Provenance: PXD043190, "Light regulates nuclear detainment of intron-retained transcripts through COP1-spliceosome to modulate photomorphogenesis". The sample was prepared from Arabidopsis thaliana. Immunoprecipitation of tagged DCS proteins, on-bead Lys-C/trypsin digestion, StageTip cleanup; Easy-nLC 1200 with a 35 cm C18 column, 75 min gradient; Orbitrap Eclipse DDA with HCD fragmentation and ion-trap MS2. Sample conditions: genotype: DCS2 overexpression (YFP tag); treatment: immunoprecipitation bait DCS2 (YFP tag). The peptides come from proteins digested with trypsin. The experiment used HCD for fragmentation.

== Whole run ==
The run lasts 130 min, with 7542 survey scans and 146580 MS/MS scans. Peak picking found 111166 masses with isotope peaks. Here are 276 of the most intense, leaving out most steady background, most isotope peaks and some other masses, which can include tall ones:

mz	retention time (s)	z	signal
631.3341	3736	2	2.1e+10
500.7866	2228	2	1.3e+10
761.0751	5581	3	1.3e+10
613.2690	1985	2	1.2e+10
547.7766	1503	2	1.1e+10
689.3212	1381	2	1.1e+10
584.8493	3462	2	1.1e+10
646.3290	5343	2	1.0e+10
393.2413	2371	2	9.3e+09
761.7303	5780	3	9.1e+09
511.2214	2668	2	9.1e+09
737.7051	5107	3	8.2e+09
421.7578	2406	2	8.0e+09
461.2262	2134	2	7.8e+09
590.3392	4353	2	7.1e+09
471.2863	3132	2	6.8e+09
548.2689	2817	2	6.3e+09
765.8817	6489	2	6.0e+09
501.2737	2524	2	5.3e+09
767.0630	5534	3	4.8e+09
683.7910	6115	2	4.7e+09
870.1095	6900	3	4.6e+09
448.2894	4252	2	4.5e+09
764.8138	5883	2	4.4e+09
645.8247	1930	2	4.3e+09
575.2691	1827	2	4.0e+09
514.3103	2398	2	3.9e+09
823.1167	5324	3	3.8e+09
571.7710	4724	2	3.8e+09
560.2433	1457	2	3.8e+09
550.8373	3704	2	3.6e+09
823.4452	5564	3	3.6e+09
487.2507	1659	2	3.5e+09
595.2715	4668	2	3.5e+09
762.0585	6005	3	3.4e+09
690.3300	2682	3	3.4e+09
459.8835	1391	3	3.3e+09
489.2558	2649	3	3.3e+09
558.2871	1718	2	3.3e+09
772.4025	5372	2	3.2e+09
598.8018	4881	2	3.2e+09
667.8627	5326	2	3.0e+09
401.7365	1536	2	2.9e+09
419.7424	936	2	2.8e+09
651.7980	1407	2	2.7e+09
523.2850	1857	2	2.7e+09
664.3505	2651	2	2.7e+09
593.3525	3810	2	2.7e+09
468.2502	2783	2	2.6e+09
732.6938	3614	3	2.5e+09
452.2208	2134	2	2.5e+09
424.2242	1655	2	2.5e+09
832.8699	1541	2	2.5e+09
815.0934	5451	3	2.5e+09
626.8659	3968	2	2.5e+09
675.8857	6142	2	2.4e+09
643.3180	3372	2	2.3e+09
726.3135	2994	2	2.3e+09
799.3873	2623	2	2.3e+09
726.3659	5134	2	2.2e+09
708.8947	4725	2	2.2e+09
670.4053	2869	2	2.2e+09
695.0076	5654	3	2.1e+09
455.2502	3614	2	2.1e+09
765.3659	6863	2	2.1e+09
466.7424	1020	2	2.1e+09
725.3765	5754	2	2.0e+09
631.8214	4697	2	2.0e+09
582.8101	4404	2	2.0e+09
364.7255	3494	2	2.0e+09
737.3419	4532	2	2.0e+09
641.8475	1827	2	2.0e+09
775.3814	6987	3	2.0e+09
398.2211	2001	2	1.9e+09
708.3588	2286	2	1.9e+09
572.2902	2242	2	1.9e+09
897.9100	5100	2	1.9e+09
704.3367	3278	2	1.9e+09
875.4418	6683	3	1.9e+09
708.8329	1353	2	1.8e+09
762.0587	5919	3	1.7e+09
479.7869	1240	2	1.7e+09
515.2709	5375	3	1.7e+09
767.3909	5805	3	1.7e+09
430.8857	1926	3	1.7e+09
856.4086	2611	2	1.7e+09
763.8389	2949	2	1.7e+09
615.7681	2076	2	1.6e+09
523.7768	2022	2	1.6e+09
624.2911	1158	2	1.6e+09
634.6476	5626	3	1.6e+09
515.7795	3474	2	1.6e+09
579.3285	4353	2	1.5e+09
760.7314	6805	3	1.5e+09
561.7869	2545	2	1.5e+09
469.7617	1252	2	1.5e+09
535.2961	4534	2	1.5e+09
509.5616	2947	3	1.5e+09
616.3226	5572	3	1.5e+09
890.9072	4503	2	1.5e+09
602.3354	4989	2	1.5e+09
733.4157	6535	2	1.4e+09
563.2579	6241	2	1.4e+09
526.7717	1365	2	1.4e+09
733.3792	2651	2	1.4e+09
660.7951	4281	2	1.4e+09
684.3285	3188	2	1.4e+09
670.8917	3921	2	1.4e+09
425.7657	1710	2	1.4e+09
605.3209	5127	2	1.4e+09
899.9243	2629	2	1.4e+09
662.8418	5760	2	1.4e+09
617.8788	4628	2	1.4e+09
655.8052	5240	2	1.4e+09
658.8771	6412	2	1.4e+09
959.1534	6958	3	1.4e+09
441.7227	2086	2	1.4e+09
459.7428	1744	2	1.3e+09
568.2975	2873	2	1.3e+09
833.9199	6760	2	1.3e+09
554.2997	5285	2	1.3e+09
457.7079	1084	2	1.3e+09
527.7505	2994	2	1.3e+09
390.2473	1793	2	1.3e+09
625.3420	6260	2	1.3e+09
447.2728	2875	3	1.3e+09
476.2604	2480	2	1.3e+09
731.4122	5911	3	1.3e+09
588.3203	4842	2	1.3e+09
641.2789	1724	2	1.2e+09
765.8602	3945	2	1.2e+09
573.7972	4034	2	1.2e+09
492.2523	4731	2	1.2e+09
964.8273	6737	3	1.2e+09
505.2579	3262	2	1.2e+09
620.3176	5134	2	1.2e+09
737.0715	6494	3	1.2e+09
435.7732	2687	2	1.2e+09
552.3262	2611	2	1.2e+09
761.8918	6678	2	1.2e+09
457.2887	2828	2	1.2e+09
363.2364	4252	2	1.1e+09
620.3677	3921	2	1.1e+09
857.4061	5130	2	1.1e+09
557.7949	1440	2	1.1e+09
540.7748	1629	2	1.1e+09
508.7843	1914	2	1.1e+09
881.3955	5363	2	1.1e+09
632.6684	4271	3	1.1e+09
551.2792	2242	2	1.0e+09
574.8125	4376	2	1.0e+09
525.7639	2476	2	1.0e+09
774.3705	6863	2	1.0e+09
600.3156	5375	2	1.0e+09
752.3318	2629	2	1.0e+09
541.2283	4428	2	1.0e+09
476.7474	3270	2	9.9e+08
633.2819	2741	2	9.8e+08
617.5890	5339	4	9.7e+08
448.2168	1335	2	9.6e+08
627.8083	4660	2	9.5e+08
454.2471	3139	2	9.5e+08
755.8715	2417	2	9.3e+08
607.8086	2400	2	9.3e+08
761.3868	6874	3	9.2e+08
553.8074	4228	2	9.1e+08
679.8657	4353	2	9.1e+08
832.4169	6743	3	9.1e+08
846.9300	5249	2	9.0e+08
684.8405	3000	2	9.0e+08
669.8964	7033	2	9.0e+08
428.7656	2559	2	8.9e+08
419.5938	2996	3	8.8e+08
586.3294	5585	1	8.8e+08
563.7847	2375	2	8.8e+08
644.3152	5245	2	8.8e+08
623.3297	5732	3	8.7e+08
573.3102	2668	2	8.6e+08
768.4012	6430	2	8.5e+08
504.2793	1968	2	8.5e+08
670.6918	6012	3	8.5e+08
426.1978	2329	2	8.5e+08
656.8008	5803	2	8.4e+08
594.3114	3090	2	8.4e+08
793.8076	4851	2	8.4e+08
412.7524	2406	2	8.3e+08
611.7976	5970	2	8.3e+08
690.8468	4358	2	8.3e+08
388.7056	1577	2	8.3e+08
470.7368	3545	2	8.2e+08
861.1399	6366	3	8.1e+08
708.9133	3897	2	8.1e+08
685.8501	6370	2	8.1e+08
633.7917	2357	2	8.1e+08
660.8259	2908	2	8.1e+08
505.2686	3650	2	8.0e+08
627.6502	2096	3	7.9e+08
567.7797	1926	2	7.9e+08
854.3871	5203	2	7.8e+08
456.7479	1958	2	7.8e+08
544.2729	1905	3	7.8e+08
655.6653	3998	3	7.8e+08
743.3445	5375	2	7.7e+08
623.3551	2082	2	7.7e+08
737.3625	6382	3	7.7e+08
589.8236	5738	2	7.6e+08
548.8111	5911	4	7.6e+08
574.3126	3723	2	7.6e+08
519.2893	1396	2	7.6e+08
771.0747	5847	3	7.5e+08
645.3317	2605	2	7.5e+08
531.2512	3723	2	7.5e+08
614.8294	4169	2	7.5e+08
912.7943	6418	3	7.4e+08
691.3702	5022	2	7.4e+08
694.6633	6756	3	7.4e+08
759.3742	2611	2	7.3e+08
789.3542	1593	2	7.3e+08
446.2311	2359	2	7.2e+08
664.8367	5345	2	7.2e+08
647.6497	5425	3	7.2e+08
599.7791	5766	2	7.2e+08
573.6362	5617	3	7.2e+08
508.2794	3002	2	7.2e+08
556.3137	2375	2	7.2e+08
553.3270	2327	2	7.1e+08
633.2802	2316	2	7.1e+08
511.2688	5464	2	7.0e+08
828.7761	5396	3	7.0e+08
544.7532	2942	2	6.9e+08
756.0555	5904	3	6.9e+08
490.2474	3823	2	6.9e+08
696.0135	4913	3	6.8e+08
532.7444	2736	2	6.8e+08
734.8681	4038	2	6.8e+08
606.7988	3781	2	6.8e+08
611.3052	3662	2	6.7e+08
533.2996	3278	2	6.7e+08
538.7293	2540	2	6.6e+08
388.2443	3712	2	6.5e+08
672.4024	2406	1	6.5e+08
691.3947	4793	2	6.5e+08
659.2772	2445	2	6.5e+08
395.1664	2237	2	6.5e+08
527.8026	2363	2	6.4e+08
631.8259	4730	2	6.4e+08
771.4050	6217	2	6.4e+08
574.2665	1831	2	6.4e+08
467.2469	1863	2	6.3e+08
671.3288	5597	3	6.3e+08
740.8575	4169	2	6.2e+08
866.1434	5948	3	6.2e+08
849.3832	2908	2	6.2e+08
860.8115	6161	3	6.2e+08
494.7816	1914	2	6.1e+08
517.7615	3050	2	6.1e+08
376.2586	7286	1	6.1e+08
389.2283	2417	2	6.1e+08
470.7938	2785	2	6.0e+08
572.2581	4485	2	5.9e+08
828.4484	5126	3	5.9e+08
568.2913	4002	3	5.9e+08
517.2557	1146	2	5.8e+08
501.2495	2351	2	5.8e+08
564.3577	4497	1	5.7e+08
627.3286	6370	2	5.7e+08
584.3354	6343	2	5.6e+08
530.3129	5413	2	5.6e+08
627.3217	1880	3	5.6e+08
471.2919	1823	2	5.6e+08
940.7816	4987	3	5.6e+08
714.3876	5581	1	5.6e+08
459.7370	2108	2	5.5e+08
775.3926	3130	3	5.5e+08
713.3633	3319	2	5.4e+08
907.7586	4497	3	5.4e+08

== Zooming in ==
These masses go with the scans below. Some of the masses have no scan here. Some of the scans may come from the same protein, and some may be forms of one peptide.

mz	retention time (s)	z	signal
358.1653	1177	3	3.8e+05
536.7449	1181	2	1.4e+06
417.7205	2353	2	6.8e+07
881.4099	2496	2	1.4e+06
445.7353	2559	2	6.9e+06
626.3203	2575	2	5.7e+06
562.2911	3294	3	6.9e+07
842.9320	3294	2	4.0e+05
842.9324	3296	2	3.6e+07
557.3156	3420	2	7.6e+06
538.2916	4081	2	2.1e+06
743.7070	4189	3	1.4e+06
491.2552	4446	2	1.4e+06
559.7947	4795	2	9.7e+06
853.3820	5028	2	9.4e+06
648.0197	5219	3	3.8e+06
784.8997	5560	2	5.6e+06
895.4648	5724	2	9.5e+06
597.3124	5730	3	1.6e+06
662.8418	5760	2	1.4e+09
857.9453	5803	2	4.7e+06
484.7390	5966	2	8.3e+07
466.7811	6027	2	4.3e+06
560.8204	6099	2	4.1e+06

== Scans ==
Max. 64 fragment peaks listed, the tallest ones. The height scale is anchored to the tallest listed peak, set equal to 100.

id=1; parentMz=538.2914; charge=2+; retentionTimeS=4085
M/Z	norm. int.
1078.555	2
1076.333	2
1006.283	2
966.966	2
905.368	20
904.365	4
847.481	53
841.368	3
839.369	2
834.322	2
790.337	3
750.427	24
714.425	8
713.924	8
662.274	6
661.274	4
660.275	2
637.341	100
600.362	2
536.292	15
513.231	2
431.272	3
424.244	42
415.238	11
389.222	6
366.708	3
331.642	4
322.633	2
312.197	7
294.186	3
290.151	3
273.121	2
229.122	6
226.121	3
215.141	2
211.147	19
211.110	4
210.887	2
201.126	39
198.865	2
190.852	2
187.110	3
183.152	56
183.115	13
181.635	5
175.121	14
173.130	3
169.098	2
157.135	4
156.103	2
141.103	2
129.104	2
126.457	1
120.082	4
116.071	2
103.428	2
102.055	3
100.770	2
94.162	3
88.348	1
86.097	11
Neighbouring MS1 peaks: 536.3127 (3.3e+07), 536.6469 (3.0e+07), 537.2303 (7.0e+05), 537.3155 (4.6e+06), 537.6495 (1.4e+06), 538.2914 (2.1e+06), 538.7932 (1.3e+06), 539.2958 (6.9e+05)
Likeliest peptide: EVPITFVDR, probability 0.99
Source protein: Dolichol-phosphate mannosyltransferase subunit 1 (DPMS1, Q9LM93)
Fragment matches: {"637.341": "y5", "183.152": "PI-CO internal", "847.481": "y7", "424.244": "y7²⁺", "201.126": "a2", "750.427": "y6", "211.147": "PI internal", "536.292": "y4", "175.121": "y1", "86.097": "imm L/I", "415.238": "y7-H2O²⁺", "312.197": "PIT internal", "229.122": "b2", "389.222": "y3", "211.110": "b2-H2O", "120.082": "imm F", "290.151": "y2", "366.708": "y6-H2O²⁺", "102.055": "a1", "294.186": "PIT-H2O internal", "273.121": "y2-NH3", "215.141": "IT internal"}

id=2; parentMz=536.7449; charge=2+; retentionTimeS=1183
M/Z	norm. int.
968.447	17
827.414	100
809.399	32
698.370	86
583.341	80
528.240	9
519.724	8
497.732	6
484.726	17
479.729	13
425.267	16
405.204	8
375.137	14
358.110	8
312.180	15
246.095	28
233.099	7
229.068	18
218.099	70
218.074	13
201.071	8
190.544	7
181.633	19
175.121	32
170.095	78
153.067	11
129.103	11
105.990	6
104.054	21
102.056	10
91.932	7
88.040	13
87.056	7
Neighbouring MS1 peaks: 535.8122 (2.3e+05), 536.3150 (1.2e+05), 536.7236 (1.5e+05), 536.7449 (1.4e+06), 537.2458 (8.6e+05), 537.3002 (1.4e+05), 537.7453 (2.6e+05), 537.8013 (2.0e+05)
Likeliest peptide: NMEDGTLHR, probability 0.99
Source protein: Succinate dehydrogenase [ubiquinone] flavoprotein subunit 1, mitochondrial (SDH1-1, O82663) (or a close relative)
Fragment matches: {"827.414": "y7", "698.370": "y6", "583.341": "y5", "218.099": "a2", "175.121": "y1", "809.399": "y7-H2O", "246.095": "b2", "104.054": "imm M", "229.068": "b2-NH3", "425.267": "y3", "312.180": "y2", "375.137": "b3", "479.729": "y8²⁺", "88.040": "imm D", "102.056": "imm E", "528.240": "prec-NH3²⁺", "358.110": "b3-NH3", "405.204": "y7-H2O²⁺", "87.056": "a1"}

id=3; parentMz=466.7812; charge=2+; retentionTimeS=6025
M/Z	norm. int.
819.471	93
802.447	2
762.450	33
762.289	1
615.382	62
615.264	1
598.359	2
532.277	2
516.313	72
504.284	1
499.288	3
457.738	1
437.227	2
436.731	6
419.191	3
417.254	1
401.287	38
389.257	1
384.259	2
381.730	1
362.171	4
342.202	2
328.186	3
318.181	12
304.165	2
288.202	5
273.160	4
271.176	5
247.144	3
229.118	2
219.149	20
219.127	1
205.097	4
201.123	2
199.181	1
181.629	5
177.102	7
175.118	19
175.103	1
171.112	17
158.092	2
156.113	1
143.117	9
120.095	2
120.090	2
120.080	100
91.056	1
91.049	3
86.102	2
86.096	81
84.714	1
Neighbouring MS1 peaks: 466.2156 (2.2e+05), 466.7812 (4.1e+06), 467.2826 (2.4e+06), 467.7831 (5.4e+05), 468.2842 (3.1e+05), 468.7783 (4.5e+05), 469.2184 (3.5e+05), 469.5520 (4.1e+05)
Likeliest peptide: LGFVDLLR, probability 0.99
Source protein: Ribulose bisphosphate carboxylase large chain (rbcL, O03042)
Fragment matches: {"120.080": "imm F", "819.471": "y7", "86.096": "imm L/I", "516.313": "y4", "615.382": "y5", "401.287": "y3", "762.450": "y6", "219.149": "FV-CO internal", "175.118": "y1", "171.112": "b2", "318.181": "b3", "143.117": "a2", "177.102": "GF-CO internal", "271.176": "y2-NH3", "288.202": "y2", "205.097": "GF internal", "362.171": "FVD internal", "499.288": "y4-NH3", "247.144": "FV internal", "328.186": "VDL internal", "419.191": "GFVD internal", "158.092": "y1-NH3", "532.277": "b5", "384.259": "y3-NH3", "342.202": "DLL internal", "229.118": "DL internal", "802.447": "y7-NH3", "201.123": "DL-CO internal", "304.165": "GFV internal", "598.359": "y5-NH3", "504.284": "a5", "381.730": "y6²⁺"}

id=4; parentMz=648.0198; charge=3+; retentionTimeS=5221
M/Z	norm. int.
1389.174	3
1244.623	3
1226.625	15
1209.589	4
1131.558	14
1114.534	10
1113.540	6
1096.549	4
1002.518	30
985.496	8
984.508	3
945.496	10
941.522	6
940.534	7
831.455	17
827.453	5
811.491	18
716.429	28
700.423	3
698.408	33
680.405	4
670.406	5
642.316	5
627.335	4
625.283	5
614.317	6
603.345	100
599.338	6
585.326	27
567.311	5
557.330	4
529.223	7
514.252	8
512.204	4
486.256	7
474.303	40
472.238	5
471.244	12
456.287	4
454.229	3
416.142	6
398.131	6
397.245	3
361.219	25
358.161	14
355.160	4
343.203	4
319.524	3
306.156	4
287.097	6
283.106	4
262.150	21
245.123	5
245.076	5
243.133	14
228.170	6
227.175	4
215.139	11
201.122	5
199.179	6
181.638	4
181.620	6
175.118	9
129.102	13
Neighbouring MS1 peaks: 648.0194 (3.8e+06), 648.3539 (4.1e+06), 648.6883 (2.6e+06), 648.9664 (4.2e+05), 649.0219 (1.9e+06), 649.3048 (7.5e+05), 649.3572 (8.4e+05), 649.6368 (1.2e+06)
Likeliest peptide: VKDEIILEGNDIELVSR, probability 0.98
Source protein: Large ribosomal subunit protein uL6x (RPL9D, Q9SZX9)
Fragment matches: {"603.345": "y5", "474.303": "y4", "698.408": "b6", "1002.518": "y9", "716.429": "y6", "585.326": "b5", "361.219": "y3", "262.150": "y2", "811.491": "b7", "831.455": "y7", "1226.625": "b11", "243.133": "EI internal", "358.161": "DEI internal", "1131.558": "y10", "471.244": "DEII internal", "215.139": "EI-CO internal", "1114.534": "y10-NH3", "945.496": "y8", "175.118": "y1", "985.496": "y9-NH3", "940.534": "b8", "486.256": "KDEI internal", "287.097": "GND internal", "199.179": "II-CO internal", "614.317": "y11-NH3²⁺", "228.170": "b2", "416.142": "EGND internal", "472.238": "b4", "567.311": "b5-H2O", "245.123": "y2-NH3", "245.076": "DE internal", "227.175": "II internal", "1209.589": "b11-NH3", "557.330": "a5", "456.287": "y4-H2O", "454.229": "b4-H2O", "984.508": "y9-H2O", "397.245": "b7-H2O²⁺"}

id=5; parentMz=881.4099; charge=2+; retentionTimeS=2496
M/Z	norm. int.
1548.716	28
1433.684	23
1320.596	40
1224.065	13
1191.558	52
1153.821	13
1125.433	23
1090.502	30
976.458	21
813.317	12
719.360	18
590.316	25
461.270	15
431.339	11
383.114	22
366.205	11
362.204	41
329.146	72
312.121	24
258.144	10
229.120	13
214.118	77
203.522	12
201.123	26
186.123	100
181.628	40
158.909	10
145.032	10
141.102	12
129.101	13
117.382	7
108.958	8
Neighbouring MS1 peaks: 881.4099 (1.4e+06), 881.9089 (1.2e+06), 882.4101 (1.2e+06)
Likeliest peptide: NVDIETNEQEEVSQK, probability 0.99
Source protein: Probable alpha,alpha-trehalose-phosphate synthase [UDP-forming] 8 (TPS8, Q0WUI9)
Fragment matches: {"186.123": "a2", "214.118": "b2", "329.146": "b3", "1191.558": "y10", "362.204": "y3", "1320.596": "y11", "1090.502": "y9", "1548.716": "y13", "201.123": "DI-CO internal", "590.316": "y5", "312.121": "b3-NH3", "1433.684": "y12", "976.458": "y8", "719.360": "y6", "461.270": "y4", "229.120": "DI internal", "129.101": "y1-H2O", "258.144": "y2-NH3"}

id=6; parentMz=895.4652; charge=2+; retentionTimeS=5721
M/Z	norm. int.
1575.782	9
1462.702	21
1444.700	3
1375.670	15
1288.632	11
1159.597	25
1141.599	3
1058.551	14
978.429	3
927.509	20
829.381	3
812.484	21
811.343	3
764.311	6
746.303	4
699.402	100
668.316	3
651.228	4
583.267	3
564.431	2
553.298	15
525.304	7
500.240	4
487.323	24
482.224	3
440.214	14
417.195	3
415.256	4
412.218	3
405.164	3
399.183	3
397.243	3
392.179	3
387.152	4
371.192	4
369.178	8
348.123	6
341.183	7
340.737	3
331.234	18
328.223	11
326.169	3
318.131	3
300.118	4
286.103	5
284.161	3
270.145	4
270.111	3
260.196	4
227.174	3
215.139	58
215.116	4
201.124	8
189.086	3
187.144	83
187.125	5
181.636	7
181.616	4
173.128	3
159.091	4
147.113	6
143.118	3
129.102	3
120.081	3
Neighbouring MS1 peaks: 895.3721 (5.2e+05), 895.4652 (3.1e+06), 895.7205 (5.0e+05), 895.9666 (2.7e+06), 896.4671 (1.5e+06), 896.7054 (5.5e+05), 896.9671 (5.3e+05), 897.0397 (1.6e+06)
Likeliest peptide: TILSSETMDIPDGVAIK, probability 0.99
Source protein: Large ribosomal subunit protein uL6x (RPL9D, Q9SZX9)
Fragment matches: {"699.402": "y7", "187.144": "a2", "215.139": "b2", "1159.597": "y11", "487.323": "y5", "812.484": "y8", "1462.702": "y14", "927.509": "y9", "331.234": "y3", "553.298": "PDGVAI internal", "1375.670": "y13", "440.214": "PDGVA internal", "1058.551": "y10", "1288.632": "y12", "328.223": "b3", "1575.782": "y15", "201.124": "LS internal", "369.178": "PDGV internal", "147.113": "y1", "348.123": "TMD internal", "260.196": "y2", "300.118": "SET-H2O internal", "415.256": "b4", "318.131": "SET internal", "173.128": "LS-CO internal", "978.429": "b9", "1141.599": "y11-H2O", "397.243": "b4-H2O", "1444.700": "y14-H2O", "129.102": "y1-H2O", "227.174": "IL internal", "417.195": "LSSE internal", "326.169": "DIP internal"}

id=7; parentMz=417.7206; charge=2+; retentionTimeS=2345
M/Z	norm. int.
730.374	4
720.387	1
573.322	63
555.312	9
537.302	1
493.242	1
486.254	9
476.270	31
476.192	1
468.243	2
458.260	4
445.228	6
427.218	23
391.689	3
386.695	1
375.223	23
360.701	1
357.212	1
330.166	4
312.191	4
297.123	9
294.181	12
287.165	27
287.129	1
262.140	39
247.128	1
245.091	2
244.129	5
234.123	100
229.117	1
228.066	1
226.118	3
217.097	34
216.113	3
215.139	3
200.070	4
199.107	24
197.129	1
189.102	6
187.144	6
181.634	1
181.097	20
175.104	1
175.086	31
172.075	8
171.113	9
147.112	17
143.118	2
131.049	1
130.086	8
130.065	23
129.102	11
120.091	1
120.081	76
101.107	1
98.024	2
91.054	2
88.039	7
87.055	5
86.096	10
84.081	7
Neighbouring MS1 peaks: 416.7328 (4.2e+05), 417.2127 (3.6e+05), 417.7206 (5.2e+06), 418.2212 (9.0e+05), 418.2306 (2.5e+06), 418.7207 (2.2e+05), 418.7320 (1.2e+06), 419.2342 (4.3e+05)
Likeliest peptide: NFPTIDK, probability 0.99
Source protein: Ribulose bisphosphate carboxylase large chain (rbcL, O03042)
Fragment matches: {"234.123": "a2", "120.081": "imm F", "573.322": "y5", "262.140": "y2", "476.270": "y4", "287.165": "y5²⁺", "199.107": "PT internal", "375.223": "y3", "427.218": "PTID internal", "181.097": "PT-H2O internal", "147.112": "y1", "294.181": "PTI-H2O internal", "129.102": "y1-H2O", "86.096": "imm L/I", "171.113": "PT-CO internal", "555.312": "y5-H2O", "130.086": "y1-NH3", "84.081": "imm K-NH3", "88.039": "imm D", "187.144": "TI-CO internal", "87.055": "a1", "244.129": "y2-H2O", "458.260": "y4-H2O", "312.191": "PTI internal", "330.166": "TID internal", "215.139": "TI internal", "245.091": "b2-NH3", "720.387": "y6", "357.212": "y3-H2O", "229.117": "ID internal", "360.701": "y6²⁺", "101.107": "imm K", "197.129": "TI-H2O internal"}

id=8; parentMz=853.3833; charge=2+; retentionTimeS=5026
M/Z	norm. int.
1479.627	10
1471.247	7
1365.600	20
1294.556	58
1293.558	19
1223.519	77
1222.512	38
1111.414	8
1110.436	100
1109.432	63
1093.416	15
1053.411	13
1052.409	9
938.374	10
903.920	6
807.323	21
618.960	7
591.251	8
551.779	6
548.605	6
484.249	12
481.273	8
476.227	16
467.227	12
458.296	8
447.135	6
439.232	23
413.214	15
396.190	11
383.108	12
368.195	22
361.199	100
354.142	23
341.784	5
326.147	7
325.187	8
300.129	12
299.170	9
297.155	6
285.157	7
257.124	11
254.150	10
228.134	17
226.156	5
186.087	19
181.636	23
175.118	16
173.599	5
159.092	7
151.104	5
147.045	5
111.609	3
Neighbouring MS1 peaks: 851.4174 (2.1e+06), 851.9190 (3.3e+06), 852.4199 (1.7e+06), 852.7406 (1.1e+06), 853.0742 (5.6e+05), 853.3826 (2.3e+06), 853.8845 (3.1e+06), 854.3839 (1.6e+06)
Likeliest peptide: GGINAALGNMSEDDWR, probability 0.98
Source protein: Succinate dehydrogenase [ubiquinone] flavoprotein subunit 1, mitochondrial (SDH1-1, O82663)
Fragment matches: {"361.199": "y2", "1109.432": "y9", "1222.512": "y10", "807.323": "y6", "1293.558": "y11", "228.134": "b3", "175.118": "y1", "476.227": "y3", "413.214": "b5", "467.227": "b6-NH3", "484.249": "b6", "396.190": "b5-NH3", "257.124": "NAA internal", "938.374": "y7", "299.170": "INA internal", "1052.409": "y8", "591.251": "y4", "285.157": "GIN internal", "159.092": "imm W", "447.135": "SEDD internal"}

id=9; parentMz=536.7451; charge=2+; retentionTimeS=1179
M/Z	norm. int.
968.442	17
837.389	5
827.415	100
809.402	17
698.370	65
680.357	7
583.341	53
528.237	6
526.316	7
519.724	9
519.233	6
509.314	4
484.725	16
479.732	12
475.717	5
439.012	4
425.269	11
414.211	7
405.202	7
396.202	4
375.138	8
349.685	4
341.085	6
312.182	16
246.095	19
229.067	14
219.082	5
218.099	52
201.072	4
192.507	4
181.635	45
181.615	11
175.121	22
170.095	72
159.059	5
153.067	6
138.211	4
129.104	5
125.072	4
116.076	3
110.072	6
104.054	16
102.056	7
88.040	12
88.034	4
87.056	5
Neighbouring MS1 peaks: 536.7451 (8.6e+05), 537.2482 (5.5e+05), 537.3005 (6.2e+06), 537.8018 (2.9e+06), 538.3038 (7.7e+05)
The same precursor as scan 2 and at about the same time. The peaks in common include that scan's b3, y1, y2, y3, y5, y6, y7 and y8²⁺.
Likeliest peptide: NMEDGTLHR, probability 0.99
Source protein: Succinate dehydrogenase [ubiquinone] flavoprotein subunit 1, mitochondrial (SDH1-1, O82663) (or a close relative)
Fragment matches: {"827.415": "y7", "698.370": "y6", "583.341": "y5", "218.099": "a2", "175.121": "y1", "246.095": "b2", "809.402": "y7-H2O", "312.182": "y2", "104.054": "imm M", "229.067": "b2-NH3", "479.732": "y8²⁺", "88.040": "imm D", "425.269": "y3", "375.138": "b3", "405.202": "y7-H2O²⁺", "526.316": "y4", "414.211": "y7²⁺", "680.357": "y6-H2O", "102.056": "imm E", "528.237": "prec-NH3²⁺", "110.072": "imm H", "87.056": "a1", "349.685": "y6²⁺"}

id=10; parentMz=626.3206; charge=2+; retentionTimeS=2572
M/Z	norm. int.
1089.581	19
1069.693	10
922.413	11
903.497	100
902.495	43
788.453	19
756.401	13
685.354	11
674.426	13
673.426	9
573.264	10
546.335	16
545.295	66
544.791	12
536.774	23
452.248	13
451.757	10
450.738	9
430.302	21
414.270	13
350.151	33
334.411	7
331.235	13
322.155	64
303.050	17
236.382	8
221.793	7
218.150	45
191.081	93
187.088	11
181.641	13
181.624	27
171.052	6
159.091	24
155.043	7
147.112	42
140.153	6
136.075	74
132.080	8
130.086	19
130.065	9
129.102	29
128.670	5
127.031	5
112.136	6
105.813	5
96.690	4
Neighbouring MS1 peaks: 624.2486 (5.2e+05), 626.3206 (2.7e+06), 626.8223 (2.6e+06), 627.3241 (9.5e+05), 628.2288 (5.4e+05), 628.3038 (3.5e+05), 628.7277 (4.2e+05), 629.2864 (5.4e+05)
Likeliest peptide: YWNDKDVLAK, probability 0.99
Source protein: Ankyrin repeat domain-containing protein 2B (AKR2B, Q29Q26)
Fragment matches: {"136.075": "imm Y", "322.155": "a2", "218.150": "y2", "902.495": "y8", "147.112": "y1", "350.151": "b2", "129.102": "y1-H2O", "159.091": "imm W", "430.302": "y4", "788.453": "y7", "130.086": "y1-NH3", "331.235": "y3", "544.791": "y9²⁺", "673.426": "y6"}

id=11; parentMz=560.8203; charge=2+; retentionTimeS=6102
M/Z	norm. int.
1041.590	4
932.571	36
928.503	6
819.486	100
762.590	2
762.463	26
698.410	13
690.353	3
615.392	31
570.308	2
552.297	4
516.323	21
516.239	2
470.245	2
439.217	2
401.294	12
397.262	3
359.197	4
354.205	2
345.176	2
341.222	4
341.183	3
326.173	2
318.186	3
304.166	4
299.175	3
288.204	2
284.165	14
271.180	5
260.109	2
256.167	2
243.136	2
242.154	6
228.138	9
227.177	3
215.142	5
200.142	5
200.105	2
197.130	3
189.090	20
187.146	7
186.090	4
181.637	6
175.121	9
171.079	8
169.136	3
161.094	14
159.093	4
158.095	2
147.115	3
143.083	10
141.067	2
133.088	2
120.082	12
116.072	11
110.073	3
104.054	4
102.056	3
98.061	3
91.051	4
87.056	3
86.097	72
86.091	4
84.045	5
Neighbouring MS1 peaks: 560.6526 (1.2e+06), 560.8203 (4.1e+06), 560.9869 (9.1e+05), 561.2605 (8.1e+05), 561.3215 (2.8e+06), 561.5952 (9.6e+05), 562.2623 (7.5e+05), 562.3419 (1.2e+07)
Relative to scan 3, the neutral mass is about 188.08 Da heavier. The peaks in common include that scan's y1, y2, y3, y4, y5, y6 and y7. Moved by the same mass: that scan's b2 to 359.197 (b4 here).
Likeliest peptide: STLGFVDLLR, probability 0.99
Source protein: Ribulose bisphosphate carboxylase large chain (rbcL, O03042)
Fragment matches: {"819.486": "y7", "86.097": "imm L/I", "932.571": "y8", "615.392": "y5", "762.463": "y6", "516.323": "y4", "189.090": "b2", "161.094": "a2", "284.165": "b3-H2O", "120.082": "imm F", "401.294": "y3", "175.121": "y1", "171.079": "b2-H2O", "187.146": "TL-CO internal", "215.142": "TL internal", "271.180": "y2-NH3", "359.197": "b4", "318.186": "LGF internal", "197.130": "TL-H2O internal", "341.183": "b4-H2O", "227.177": "LL internal", "288.204": "y2", "158.095": "y1-NH3"}

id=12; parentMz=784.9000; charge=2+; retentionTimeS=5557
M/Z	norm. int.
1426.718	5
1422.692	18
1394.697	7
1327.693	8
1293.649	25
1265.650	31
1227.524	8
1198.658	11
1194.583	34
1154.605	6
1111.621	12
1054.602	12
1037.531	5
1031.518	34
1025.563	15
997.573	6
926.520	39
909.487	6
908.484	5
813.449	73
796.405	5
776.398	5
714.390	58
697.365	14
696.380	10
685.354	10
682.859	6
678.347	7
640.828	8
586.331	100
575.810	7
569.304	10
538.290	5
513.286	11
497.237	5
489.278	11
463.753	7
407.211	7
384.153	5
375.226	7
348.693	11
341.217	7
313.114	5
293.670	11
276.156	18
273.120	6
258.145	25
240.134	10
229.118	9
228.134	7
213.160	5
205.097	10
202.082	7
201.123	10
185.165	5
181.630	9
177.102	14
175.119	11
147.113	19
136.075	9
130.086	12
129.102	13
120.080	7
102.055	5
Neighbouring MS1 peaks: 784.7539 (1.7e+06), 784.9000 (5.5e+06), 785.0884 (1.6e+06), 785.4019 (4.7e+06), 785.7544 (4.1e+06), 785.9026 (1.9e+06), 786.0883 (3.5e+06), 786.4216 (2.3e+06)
Likeliest peptide: GFVDLLRDDYVEK, probability 0.99
Source protein: Ribulose bisphosphate carboxylase large chain (rbcL, O03042)
Fragment matches: {"1031.518": "b9", "1194.583": "b10", "1265.650": "y10", "258.145": "y2-H2O", "1293.649": "b11", "147.113": "y1", "276.156": "y2", "1422.692": "b12", "177.102": "a2", "129.102": "y1-H2O", "130.086": "y1-NH3", "205.097": "b2", "136.075": "imm Y", "1394.697": "a12", "375.226": "y3", "575.810": "y9²⁺", "120.080": "imm F", "682.859": "y11²⁺", "776.398": "prec-NH3²⁺", "538.290": "y4", "1037.531": "y8", "102.055": "imm E"}

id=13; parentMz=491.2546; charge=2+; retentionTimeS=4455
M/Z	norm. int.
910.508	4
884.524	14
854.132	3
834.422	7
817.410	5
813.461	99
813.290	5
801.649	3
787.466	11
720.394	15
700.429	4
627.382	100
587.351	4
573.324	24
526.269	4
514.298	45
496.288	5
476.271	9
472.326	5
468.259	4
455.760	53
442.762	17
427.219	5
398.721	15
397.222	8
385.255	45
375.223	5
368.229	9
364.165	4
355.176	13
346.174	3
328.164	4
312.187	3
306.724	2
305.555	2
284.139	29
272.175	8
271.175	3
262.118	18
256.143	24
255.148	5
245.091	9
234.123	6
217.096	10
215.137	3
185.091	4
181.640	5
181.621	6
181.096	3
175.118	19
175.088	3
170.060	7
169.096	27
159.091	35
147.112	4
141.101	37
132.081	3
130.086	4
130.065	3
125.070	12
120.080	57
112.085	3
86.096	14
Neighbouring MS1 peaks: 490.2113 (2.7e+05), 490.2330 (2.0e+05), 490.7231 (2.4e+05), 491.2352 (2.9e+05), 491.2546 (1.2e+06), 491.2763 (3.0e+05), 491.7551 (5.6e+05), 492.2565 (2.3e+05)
Against scan 7, this peptide measures about 147.07 Da heavier. The peaks in common include that scan's y1, y3, y4, y5 and y6.
Likeliest peptide: FNFPTIDK, probability 0.90
Source protein: Ribulose bisphosphate carboxylase large chain (rbcL, O03042)
Fragment matches: {"120.080": "imm F", "573.324": "y5", "262.118": "b2", "720.394": "y6", "86.096": "imm L/I", "245.091": "b2-NH3", "476.271": "y4", "834.422": "y7", "234.123": "a2", "375.223": "y3", "817.410": "y7-NH3", "147.112": "y1", "130.086": "y1-NH3"}

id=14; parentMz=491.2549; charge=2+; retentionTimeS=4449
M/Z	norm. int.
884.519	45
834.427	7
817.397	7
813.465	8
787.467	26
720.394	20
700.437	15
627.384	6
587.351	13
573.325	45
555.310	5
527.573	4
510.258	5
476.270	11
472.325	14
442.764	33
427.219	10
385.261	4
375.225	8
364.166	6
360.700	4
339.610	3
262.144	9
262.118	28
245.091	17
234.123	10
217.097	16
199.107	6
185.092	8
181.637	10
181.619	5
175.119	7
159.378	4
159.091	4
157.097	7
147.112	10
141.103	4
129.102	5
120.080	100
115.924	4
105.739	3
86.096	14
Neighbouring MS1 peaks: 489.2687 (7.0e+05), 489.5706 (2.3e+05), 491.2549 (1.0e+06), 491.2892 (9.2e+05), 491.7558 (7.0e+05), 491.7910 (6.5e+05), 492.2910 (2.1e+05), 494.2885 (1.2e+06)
Same precursor as scan 13 and at about the same time. Recurring here: scan 13's b2, y1, y3, y4, y5, y6 and y7.
Likeliest peptide: FNFPTIDK, probability 0.99
Source protein: Ribulose bisphosphate carboxylase large chain (rbcL, O03042)
Fragment matches: {"120.080": "imm F", "573.325": "y5", "262.118": "b2", "720.394": "y6", "245.091": "b2-NH3", "86.096": "imm L/I", "476.270": "y4", "234.123": "a2", "147.112": "y1", "427.219": "PTID internal", "375.225": "y3", "817.397": "b7-H2O", "834.427": "y7", "199.107": "PT internal", "129.102": "y1-H2O", "555.310": "y5-H2O", "360.700": "y6²⁺"}

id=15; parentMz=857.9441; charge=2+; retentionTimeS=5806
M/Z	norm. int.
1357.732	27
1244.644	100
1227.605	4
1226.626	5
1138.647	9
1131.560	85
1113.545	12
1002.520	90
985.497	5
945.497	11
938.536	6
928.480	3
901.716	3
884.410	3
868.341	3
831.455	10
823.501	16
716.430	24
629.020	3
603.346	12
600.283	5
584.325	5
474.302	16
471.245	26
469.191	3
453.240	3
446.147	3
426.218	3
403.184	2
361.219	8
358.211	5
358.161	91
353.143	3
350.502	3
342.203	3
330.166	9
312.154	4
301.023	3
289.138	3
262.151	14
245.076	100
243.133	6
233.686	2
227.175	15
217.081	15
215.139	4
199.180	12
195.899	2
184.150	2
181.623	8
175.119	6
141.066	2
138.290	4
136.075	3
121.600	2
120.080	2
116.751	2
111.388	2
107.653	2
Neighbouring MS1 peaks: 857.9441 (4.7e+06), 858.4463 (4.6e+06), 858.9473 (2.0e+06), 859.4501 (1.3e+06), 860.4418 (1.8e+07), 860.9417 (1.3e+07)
Relative to scan 4, this peptide measures about 227.16 Da lighter. Recurring here: that scan's y3, y4, y5, y6, y7, y8, y9 and y10. Shifted by that mass: scan 4's b4 to 245.076 (b2 here), b5 to 358.161 (b3 here), b6 to 471.245 (b4 here), b7 to 584.325 (b5 here).
Likeliest peptide: DEIILEGNDIELVSR, probability 0.99
Source protein: Large ribosomal subunit protein uL6x (RPL9D, Q9SZX9)
Fragment matches: {"245.076": "b2", "1244.644": "y11", "358.161": "b3", "1002.520": "y9", "1131.560": "y10", "1357.732": "y12", "471.245": "b4", "716.430": "y6", "474.302": "y4", "217.081": "a2", "227.175": "II internal", "262.151": "y2", "199.180": "II-CO internal", "603.346": "y5", "1113.545": "y10-H2O", "945.497": "y8", "831.455": "y7", "330.166": "a3", "361.219": "y3", "175.119": "y1", "243.133": "EI internal", "584.325": "b5", "985.497": "y9-NH3", "1226.626": "y11-H2O", "215.139": "EI-CO internal", "342.203": "ELV internal", "928.480": "y8-NH3"}

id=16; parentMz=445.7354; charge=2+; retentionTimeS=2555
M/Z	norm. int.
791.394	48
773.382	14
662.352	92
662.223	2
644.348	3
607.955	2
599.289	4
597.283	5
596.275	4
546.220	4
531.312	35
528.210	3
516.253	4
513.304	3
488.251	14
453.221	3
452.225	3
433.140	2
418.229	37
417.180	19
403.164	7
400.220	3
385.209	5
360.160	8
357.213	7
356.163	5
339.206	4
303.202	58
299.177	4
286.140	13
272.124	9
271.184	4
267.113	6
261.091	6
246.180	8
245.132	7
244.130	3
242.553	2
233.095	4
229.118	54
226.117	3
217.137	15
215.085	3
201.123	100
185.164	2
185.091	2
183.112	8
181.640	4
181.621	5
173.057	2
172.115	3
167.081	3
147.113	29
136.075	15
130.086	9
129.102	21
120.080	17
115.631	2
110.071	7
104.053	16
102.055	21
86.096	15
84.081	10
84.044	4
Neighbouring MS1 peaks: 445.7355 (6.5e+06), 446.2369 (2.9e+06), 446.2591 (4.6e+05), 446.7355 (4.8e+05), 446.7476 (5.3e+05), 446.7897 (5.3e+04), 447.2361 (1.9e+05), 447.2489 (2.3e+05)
Likeliest peptide: VEMLDGVK, probability 0.99
Source protein: Large ribosomal subunit protein uL6x (RPL9D, Q9SZX9)
Fragment matches: {"201.123": "a2", "662.352": "y6", "303.202": "y3", "229.118": "b2", "791.394": "y7", "418.229": "y4", "531.312": "y5", "147.113": "y1", "129.102": "y1-H2O", "102.055": "imm E", "417.180": "MLDG internal", "104.053": "imm M", "86.096": "imm L/I", "217.137": "ML-CO internal", "773.382": "y7-H2O", "286.140": "LDG internal", "84.081": "imm K-NH3", "272.124": "DGV internal", "130.086": "y1-NH3", "246.180": "y2", "360.160": "b3", "245.132": "ML internal", "261.091": "EM internal", "385.209": "LDGV internal", "84.044": "imm E-H2O", "233.095": "EM-CO internal", "400.220": "y4-H2O", "513.304": "y5-H2O", "644.348": "y6-H2O"}

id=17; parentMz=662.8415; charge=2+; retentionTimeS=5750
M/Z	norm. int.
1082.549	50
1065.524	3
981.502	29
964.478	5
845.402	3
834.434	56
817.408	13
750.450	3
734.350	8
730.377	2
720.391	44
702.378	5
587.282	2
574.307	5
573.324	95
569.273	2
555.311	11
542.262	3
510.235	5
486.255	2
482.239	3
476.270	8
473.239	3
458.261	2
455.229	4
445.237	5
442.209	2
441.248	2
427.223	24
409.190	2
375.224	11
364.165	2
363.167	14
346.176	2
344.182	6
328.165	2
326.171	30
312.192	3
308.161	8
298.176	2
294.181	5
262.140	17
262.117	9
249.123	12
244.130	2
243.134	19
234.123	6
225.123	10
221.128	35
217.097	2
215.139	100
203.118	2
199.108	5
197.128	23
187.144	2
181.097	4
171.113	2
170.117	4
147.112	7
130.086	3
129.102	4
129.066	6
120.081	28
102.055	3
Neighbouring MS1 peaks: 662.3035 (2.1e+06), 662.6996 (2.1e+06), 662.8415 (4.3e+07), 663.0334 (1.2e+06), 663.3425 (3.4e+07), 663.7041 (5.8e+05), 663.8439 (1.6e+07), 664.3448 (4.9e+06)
Relative to scan 14, the neutral mass is about 343.17 Da heavier. The peaks in common include that scan's y1, y3, y4, y5, y6 and y7.
Likeliest peptide: EITFNFPTIDK, probability 0.99
Source protein: Ribulose bisphosphate carboxylase large chain (rbcL, O03042)
Fragment matches: {"215.139": "a2", "573.324": "y5", "834.434": "y7", "1082.549": "y9", "720.391": "y6", "221.128": "TF-CO internal", "326.171": "b3-H2O", "981.502": "y8", "120.081": "imm F", "243.134": "b2", "262.140": "y2", "363.167": "TFN internal", "817.408": "y7-NH3", "249.123": "TF internal", "375.224": "y3", "555.311": "y5-H2O", "225.123": "b2-H2O", "262.117": "FN internal", "476.270": "y4", "734.350": "b6-H2O", "147.112": "y1", "344.182": "b3", "234.123": "FN-CO internal", "294.181": "PTI-H2O internal", "964.478": "y8-NH3", "510.235": "TFNF internal", "702.378": "y6-H2O", "199.108": "PT internal", "181.097": "PT-H2O internal", "129.102": "y1-H2O", "473.239": "b4-H2O", "102.055": "a1", "312.192": "PTI internal", "1065.524": "y9-NH3", "130.086": "y1-NH3", "346.176": "FPT internal", "171.113": "PT-CO internal", "328.165": "FPT-H2O internal", "244.130": "y2-H2O", "587.282": "b5-H2O", "458.261": "y4-H2O"}

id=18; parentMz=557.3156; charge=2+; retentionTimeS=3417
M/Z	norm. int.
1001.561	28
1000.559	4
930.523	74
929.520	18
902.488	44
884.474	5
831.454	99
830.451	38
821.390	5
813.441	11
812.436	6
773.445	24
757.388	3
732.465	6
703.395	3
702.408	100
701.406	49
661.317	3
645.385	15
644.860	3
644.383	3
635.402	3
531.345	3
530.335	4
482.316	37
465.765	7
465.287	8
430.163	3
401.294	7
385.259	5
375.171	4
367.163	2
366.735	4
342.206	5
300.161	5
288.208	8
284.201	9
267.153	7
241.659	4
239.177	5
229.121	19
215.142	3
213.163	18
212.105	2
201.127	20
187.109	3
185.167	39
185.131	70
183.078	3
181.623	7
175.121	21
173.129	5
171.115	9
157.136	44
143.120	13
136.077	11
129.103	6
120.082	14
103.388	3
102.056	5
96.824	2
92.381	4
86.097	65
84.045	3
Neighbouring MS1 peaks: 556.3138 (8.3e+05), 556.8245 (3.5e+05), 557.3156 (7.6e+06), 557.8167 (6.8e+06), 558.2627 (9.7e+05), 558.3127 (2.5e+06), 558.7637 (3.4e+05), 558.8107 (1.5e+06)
Likeliest peptide: LAVEGNEIIR, probability 0.99
Source protein: Ribulose bisphosphate carboxylase large chain (rbcL, O03042)
Fragment matches: {"185.131": "b2", "86.097": "imm L/I", "701.406": "y6", "157.136": "a2", "830.451": "y7", "175.121": "y1", "929.520": "y8", "284.201": "b3", "288.208": "y2", "401.294": "y3", "812.436": "y7-H2O", "102.056": "imm E", "300.161": "AVE internal", "1000.559": "y9", "530.335": "y4", "644.383": "y5", "430.163": "EGNE internal", "84.045": "imm E-H2O"}

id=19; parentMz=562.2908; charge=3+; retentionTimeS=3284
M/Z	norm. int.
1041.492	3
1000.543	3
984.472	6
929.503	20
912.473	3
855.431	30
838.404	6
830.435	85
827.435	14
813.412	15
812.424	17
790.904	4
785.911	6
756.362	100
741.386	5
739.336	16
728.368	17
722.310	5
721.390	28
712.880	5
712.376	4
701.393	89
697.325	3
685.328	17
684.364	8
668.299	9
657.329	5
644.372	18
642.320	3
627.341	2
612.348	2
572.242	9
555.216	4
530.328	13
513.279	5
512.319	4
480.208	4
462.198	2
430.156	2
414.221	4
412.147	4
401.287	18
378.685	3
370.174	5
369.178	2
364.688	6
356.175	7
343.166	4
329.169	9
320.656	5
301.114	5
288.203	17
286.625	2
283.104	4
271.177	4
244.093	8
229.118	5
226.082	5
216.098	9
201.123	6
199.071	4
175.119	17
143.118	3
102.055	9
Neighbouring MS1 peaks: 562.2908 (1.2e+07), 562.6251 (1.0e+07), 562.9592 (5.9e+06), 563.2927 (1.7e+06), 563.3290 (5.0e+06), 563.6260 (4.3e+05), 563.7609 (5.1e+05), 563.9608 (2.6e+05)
Relative to scan 18, this peptide measures about 571.23 Da heavier. Recurring here: that scan's y2, y3, y4, y5, y6, y7, y8 and y9. Moved by the same mass: scan 18's b2 to 756.362 (b7 here), b3 to 855.431 (b8 here).
Likeliest peptide: NEGRDLAVEGNEIIR, probability 0.99
Source protein: Ribulose bisphosphate carboxylase large chain (rbcL, O03042)
Fragment matches: {"756.362": "b7", "701.393": "y6", "830.435": "y7", "855.431": "b8", "721.390": "y13²⁺", "929.503": "y8", "401.287": "y3", "644.372": "y5", "812.424": "y7-H2O", "175.119": "y1", "728.368": "a7", "288.203": "y2", "685.328": "b6", "739.336": "b7-NH3", "813.412": "y7-NH3", "827.435": "a8", "530.328": "y4", "572.242": "b5", "668.299": "b6-NH3", "102.055": "imm E", "216.098": "a2", "244.093": "b2", "684.364": "y6-NH3", "785.911": "y14²⁺", "838.404": "b8-NH3", "201.123": "DL-CO internal", "984.472": "b9", "301.114": "b3", "226.082": "b2-H2O", "229.118": "DL internal", "657.329": "a6", "370.174": "b7-NH3²⁺", "712.880": "y13-NH3²⁺", "283.104": "b3-H2O", "343.166": "b6²⁺", "555.216": "b5-NH3", "271.177": "y2-NH3", "512.319": "y4-H2O", "1000.543": "y9", "1041.492": "b10", "912.473": "y8-NH3", "378.685": "b7²⁺", "286.625": "b5²⁺", "430.156": "EGNE internal", "627.341": "y5-NH3"}

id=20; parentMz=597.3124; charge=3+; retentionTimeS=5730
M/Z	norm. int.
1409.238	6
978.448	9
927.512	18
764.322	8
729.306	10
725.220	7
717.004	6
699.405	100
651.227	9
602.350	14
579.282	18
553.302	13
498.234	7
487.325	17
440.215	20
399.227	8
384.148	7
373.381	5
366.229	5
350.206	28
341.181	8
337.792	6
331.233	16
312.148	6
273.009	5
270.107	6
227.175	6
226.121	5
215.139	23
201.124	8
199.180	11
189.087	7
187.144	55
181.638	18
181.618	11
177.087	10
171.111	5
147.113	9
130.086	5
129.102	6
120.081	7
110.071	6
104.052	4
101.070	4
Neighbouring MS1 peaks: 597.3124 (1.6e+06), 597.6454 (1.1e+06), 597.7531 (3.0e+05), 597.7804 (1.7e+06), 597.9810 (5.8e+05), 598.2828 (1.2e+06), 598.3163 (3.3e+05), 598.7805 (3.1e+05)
Same neutral mass as scan 6, at another charge and at about the same time. Recurring here: that scan's b2, b9, y1, y3, y5, y7 and y9.
Likeliest peptide: TILSSETMDIPDGVAIK, probability 0.99
Source protein: Large ribosomal subunit protein uL6x (RPL9D, Q9SZX9)
Fragment matches: {"699.405": "y7", "187.144": "a2", "350.206": "y7²⁺", "215.139": "b2", "440.215": "PDGVA internal", "927.512": "y9", "487.325": "y5", "331.233": "y3", "602.350": "y6", "553.302": "PDGVAI internal", "199.180": "IL-CO internal", "147.113": "y1", "978.448": "b9", "201.124": "LS internal", "227.175": "IL internal", "270.107": "PDG internal", "129.102": "y1-H2O", "171.111": "VA internal", "130.086": "y1-NH3", "104.052": "imm M"}

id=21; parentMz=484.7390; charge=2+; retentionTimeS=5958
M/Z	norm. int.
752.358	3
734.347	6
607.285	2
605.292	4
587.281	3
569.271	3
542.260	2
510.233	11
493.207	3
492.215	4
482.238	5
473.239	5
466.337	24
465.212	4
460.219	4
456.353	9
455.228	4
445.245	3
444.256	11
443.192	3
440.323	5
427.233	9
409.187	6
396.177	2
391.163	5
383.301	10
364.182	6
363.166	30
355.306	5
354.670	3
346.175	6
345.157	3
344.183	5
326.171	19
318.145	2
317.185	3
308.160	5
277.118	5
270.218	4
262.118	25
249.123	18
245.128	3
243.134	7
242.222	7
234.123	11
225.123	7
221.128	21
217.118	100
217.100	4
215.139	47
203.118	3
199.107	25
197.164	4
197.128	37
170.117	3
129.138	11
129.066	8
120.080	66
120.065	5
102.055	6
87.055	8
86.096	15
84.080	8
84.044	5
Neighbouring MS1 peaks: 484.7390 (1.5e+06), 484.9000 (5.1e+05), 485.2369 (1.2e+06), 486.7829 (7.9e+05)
Against scan 17, this peptide measures about 356.21 Da lighter. Shared peaks include scan 17's b2 and b3. Moved by the same mass: that scan's y4 to 120.065 (y1 here), y5 to 217.118 (y2 here), y6 to 364.182 (y3 here).
Likeliest peptide: EITFNFPT, probability 0.98
Source protein: Ribulose bisphosphate carboxylase large chain (rbcL, O03042)
Fragment matches: {"217.118": "y2", "120.080": "imm F", "215.139": "a2", "363.166": "TFN internal", "262.118": "FN internal", "199.107": "y2-H2O", "221.128": "TF-CO internal", "326.171": "b3-H2O", "249.123": "TF internal", "86.096": "imm L/I", "234.123": "FN-CO internal", "510.233": "TFNF internal", "87.055": "imm N", "225.123": "b2-H2O", "243.134": "b2", "346.175": "y3-H2O", "364.182": "y3", "734.347": "b6-H2O", "102.055": "a1", "409.187": "FNF internal", "120.065": "y1", "344.183": "b3", "473.239": "b4-H2O", "84.044": "imm E-H2O", "460.219": "y4-H2O", "605.292": "b5", "245.128": "FP internal", "587.281": "b5-H2O", "752.358": "b6", "345.157": "TFN-H2O internal", "607.285": "y5-H2O"}

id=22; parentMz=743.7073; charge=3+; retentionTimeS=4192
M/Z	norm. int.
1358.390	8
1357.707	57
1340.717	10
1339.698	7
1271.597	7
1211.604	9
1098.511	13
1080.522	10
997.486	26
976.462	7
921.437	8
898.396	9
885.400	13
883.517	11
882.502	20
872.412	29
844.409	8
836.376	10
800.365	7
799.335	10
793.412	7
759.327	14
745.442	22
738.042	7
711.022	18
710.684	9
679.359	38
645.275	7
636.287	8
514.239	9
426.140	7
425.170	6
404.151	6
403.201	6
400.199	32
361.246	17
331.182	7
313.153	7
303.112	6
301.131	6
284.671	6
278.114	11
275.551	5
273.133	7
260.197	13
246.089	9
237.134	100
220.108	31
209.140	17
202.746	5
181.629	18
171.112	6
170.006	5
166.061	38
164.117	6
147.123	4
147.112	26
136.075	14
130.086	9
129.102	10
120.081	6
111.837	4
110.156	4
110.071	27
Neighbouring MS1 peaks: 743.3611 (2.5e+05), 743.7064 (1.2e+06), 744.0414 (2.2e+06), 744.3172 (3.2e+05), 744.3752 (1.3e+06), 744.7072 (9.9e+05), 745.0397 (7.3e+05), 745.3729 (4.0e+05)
Likeliest peptide: VHYNMGGIPTNYHGEVVTIK, probability 0.99
Source protein: Succinate dehydrogenase [ubiquinone] flavoprotein subunit 1, mitochondrial (SDH1-1, O82663)
Fragment matches: {"237.134": "b2", "1357.707": "y12", "679.359": "y12²⁺", "400.199": "b3", "872.412": "b8", "110.071": "imm H", "147.112": "y1", "745.442": "y7", "882.502": "y8", "711.022": "y19³⁺ M+1", "361.246": "y3", "209.140": "a2", "136.075": "imm Y", "759.327": "b7", "885.400": "b16²⁺", "260.197": "y2", "278.114": "YN internal", "129.102": "y1-H2O", "130.086": "y1-NH3", "246.089": "NM internal", "710.684": "y19³⁺", "514.239": "b4", "844.409": "a8", "645.275": "b5", "738.042": "prec-NH3³⁺", "1339.698": "y12-H2O", "313.153": "PTN internal", "976.462": "b18-H2O²⁺", "273.133": "HY-CO internal", "301.131": "HY internal", "303.112": "NMG internal", "171.112": "GI internal"}

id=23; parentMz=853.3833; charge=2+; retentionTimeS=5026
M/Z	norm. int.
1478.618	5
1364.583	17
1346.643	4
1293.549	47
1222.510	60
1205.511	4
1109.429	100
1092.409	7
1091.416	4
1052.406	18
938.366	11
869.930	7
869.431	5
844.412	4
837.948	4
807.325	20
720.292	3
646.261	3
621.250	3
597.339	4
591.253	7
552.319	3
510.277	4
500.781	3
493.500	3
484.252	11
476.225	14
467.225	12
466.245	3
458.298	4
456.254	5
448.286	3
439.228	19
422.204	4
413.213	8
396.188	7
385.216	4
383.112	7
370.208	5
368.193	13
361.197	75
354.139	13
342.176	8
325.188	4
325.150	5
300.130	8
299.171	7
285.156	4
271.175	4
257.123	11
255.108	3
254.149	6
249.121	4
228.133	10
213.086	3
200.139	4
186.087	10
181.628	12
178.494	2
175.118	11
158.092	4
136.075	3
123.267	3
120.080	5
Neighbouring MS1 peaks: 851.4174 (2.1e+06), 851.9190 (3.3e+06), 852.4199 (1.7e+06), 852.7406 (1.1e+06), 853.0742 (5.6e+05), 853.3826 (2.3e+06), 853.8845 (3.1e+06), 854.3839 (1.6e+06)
The same precursor as scan 8 and at about the same time. Shared peaks include scan 8's y3, y4, y6, y7, y8, y9, y10 and y11.
Likeliest peptide: GGINAALGNMSEDDWR, probability 0.99
Source protein: Succinate dehydrogenase [ubiquinone] flavoprotein subunit 1, mitochondrial (SDH1-1, O82663)
Fragment matches: {"1109.429": "y9", "361.197": "y2", "1222.510": "y10", "1293.549": "y11", "807.325": "y6", "1052.406": "y8", "1364.583": "y12", "476.225": "y3", "467.225": "b6-NH3", "484.252": "b6", "938.366": "y7", "175.118": "y1", "257.123": "NAA internal", "228.133": "b3", "186.087": "NA internal", "413.213": "b5", "342.176": "b4", "396.188": "b5-NH3", "1092.409": "y9-NH3", "299.171": "INA internal", "591.253": "y4", "370.208": "INAA internal", "1478.618": "y13", "456.254": "a6", "325.150": "b4-NH3", "597.339": "b7", "158.092": "y1-NH3", "285.156": "GIN internal", "1091.416": "y9-H2O", "200.139": "a3", "385.216": "a5", "720.292": "y5"}

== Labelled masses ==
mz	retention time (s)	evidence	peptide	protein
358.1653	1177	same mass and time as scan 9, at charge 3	NMEDGTLHR	SDH1-1 (or a close relative)
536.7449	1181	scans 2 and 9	NMEDGTLHR	SDH1-1 (or a close relative)
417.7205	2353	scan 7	NFPTIDK	rbcL
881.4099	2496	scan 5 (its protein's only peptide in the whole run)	NVDIETNEQEEVSQK	TPS8 (rests on one peptide)
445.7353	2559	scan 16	VEMLDGVK	RPL9D
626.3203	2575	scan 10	YWNDKDVLAK	AKR2B
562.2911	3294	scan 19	NEGRDLAVEGNEIIR	rbcL
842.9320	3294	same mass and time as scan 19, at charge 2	NEGRDLAVEGNEIIR	rbcL
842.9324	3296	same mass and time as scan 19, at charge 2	NEGRDLAVEGNEIIR	rbcL
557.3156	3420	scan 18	LAVEGNEIIR	rbcL
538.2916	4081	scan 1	EVPITFVDR	DPMS1
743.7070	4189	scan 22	VHYNMGGIPTNYHGEVVTIK	SDH1-1
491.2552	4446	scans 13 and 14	FNFPTIDK	rbcL
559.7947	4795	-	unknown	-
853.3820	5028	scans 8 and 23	GGINAALGNMSEDDWR	SDH1-1
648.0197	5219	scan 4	VKDEIILEGNDIELVSR	RPL9D
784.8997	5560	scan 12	GFVDLLRDDYVEK	rbcL
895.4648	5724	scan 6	TILSSETMDIPDGVAIK	RPL9D
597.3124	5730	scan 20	TILSSETMDIPDGVAIK	RPL9D
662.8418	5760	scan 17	EITFNFPTIDK	rbcL
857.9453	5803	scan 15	DEIILEGNDIELVSR	RPL9D
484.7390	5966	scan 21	EITFNFPT	rbcL
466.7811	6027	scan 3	LGFVDLLR	rbcL
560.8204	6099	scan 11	STLGFVDLLR	rbcL

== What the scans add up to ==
- Scans 2, 8, 9, 22 and 23: 3 peptides of Succinate dehydrogenase [ubiquinone] flavoprotein subunit 1, mitochondrial (SDH1-1, O82663). These scans cover residues 93-108, 227-235 and 395-414 of its 634 residues. 1 of the peptides could also come from a close relative.
- Scans 3, 7, 11, 12, 13, 14, 17, 18, 19 and 21: 9 peptides of Ribulose bisphosphate carboxylase large chain (rbcL, O03042). These scans cover residues 341-356, 432-446 and 464-474 of its 479 residues.
- Scans 4, 6, 15, 16 and 20: 4 peptides of Large ribosomal subunit protein uL6x (RPL9D, Q9SZX9). These scans cover residues 3-19, 129-136 and 143-159 of its 194 residues.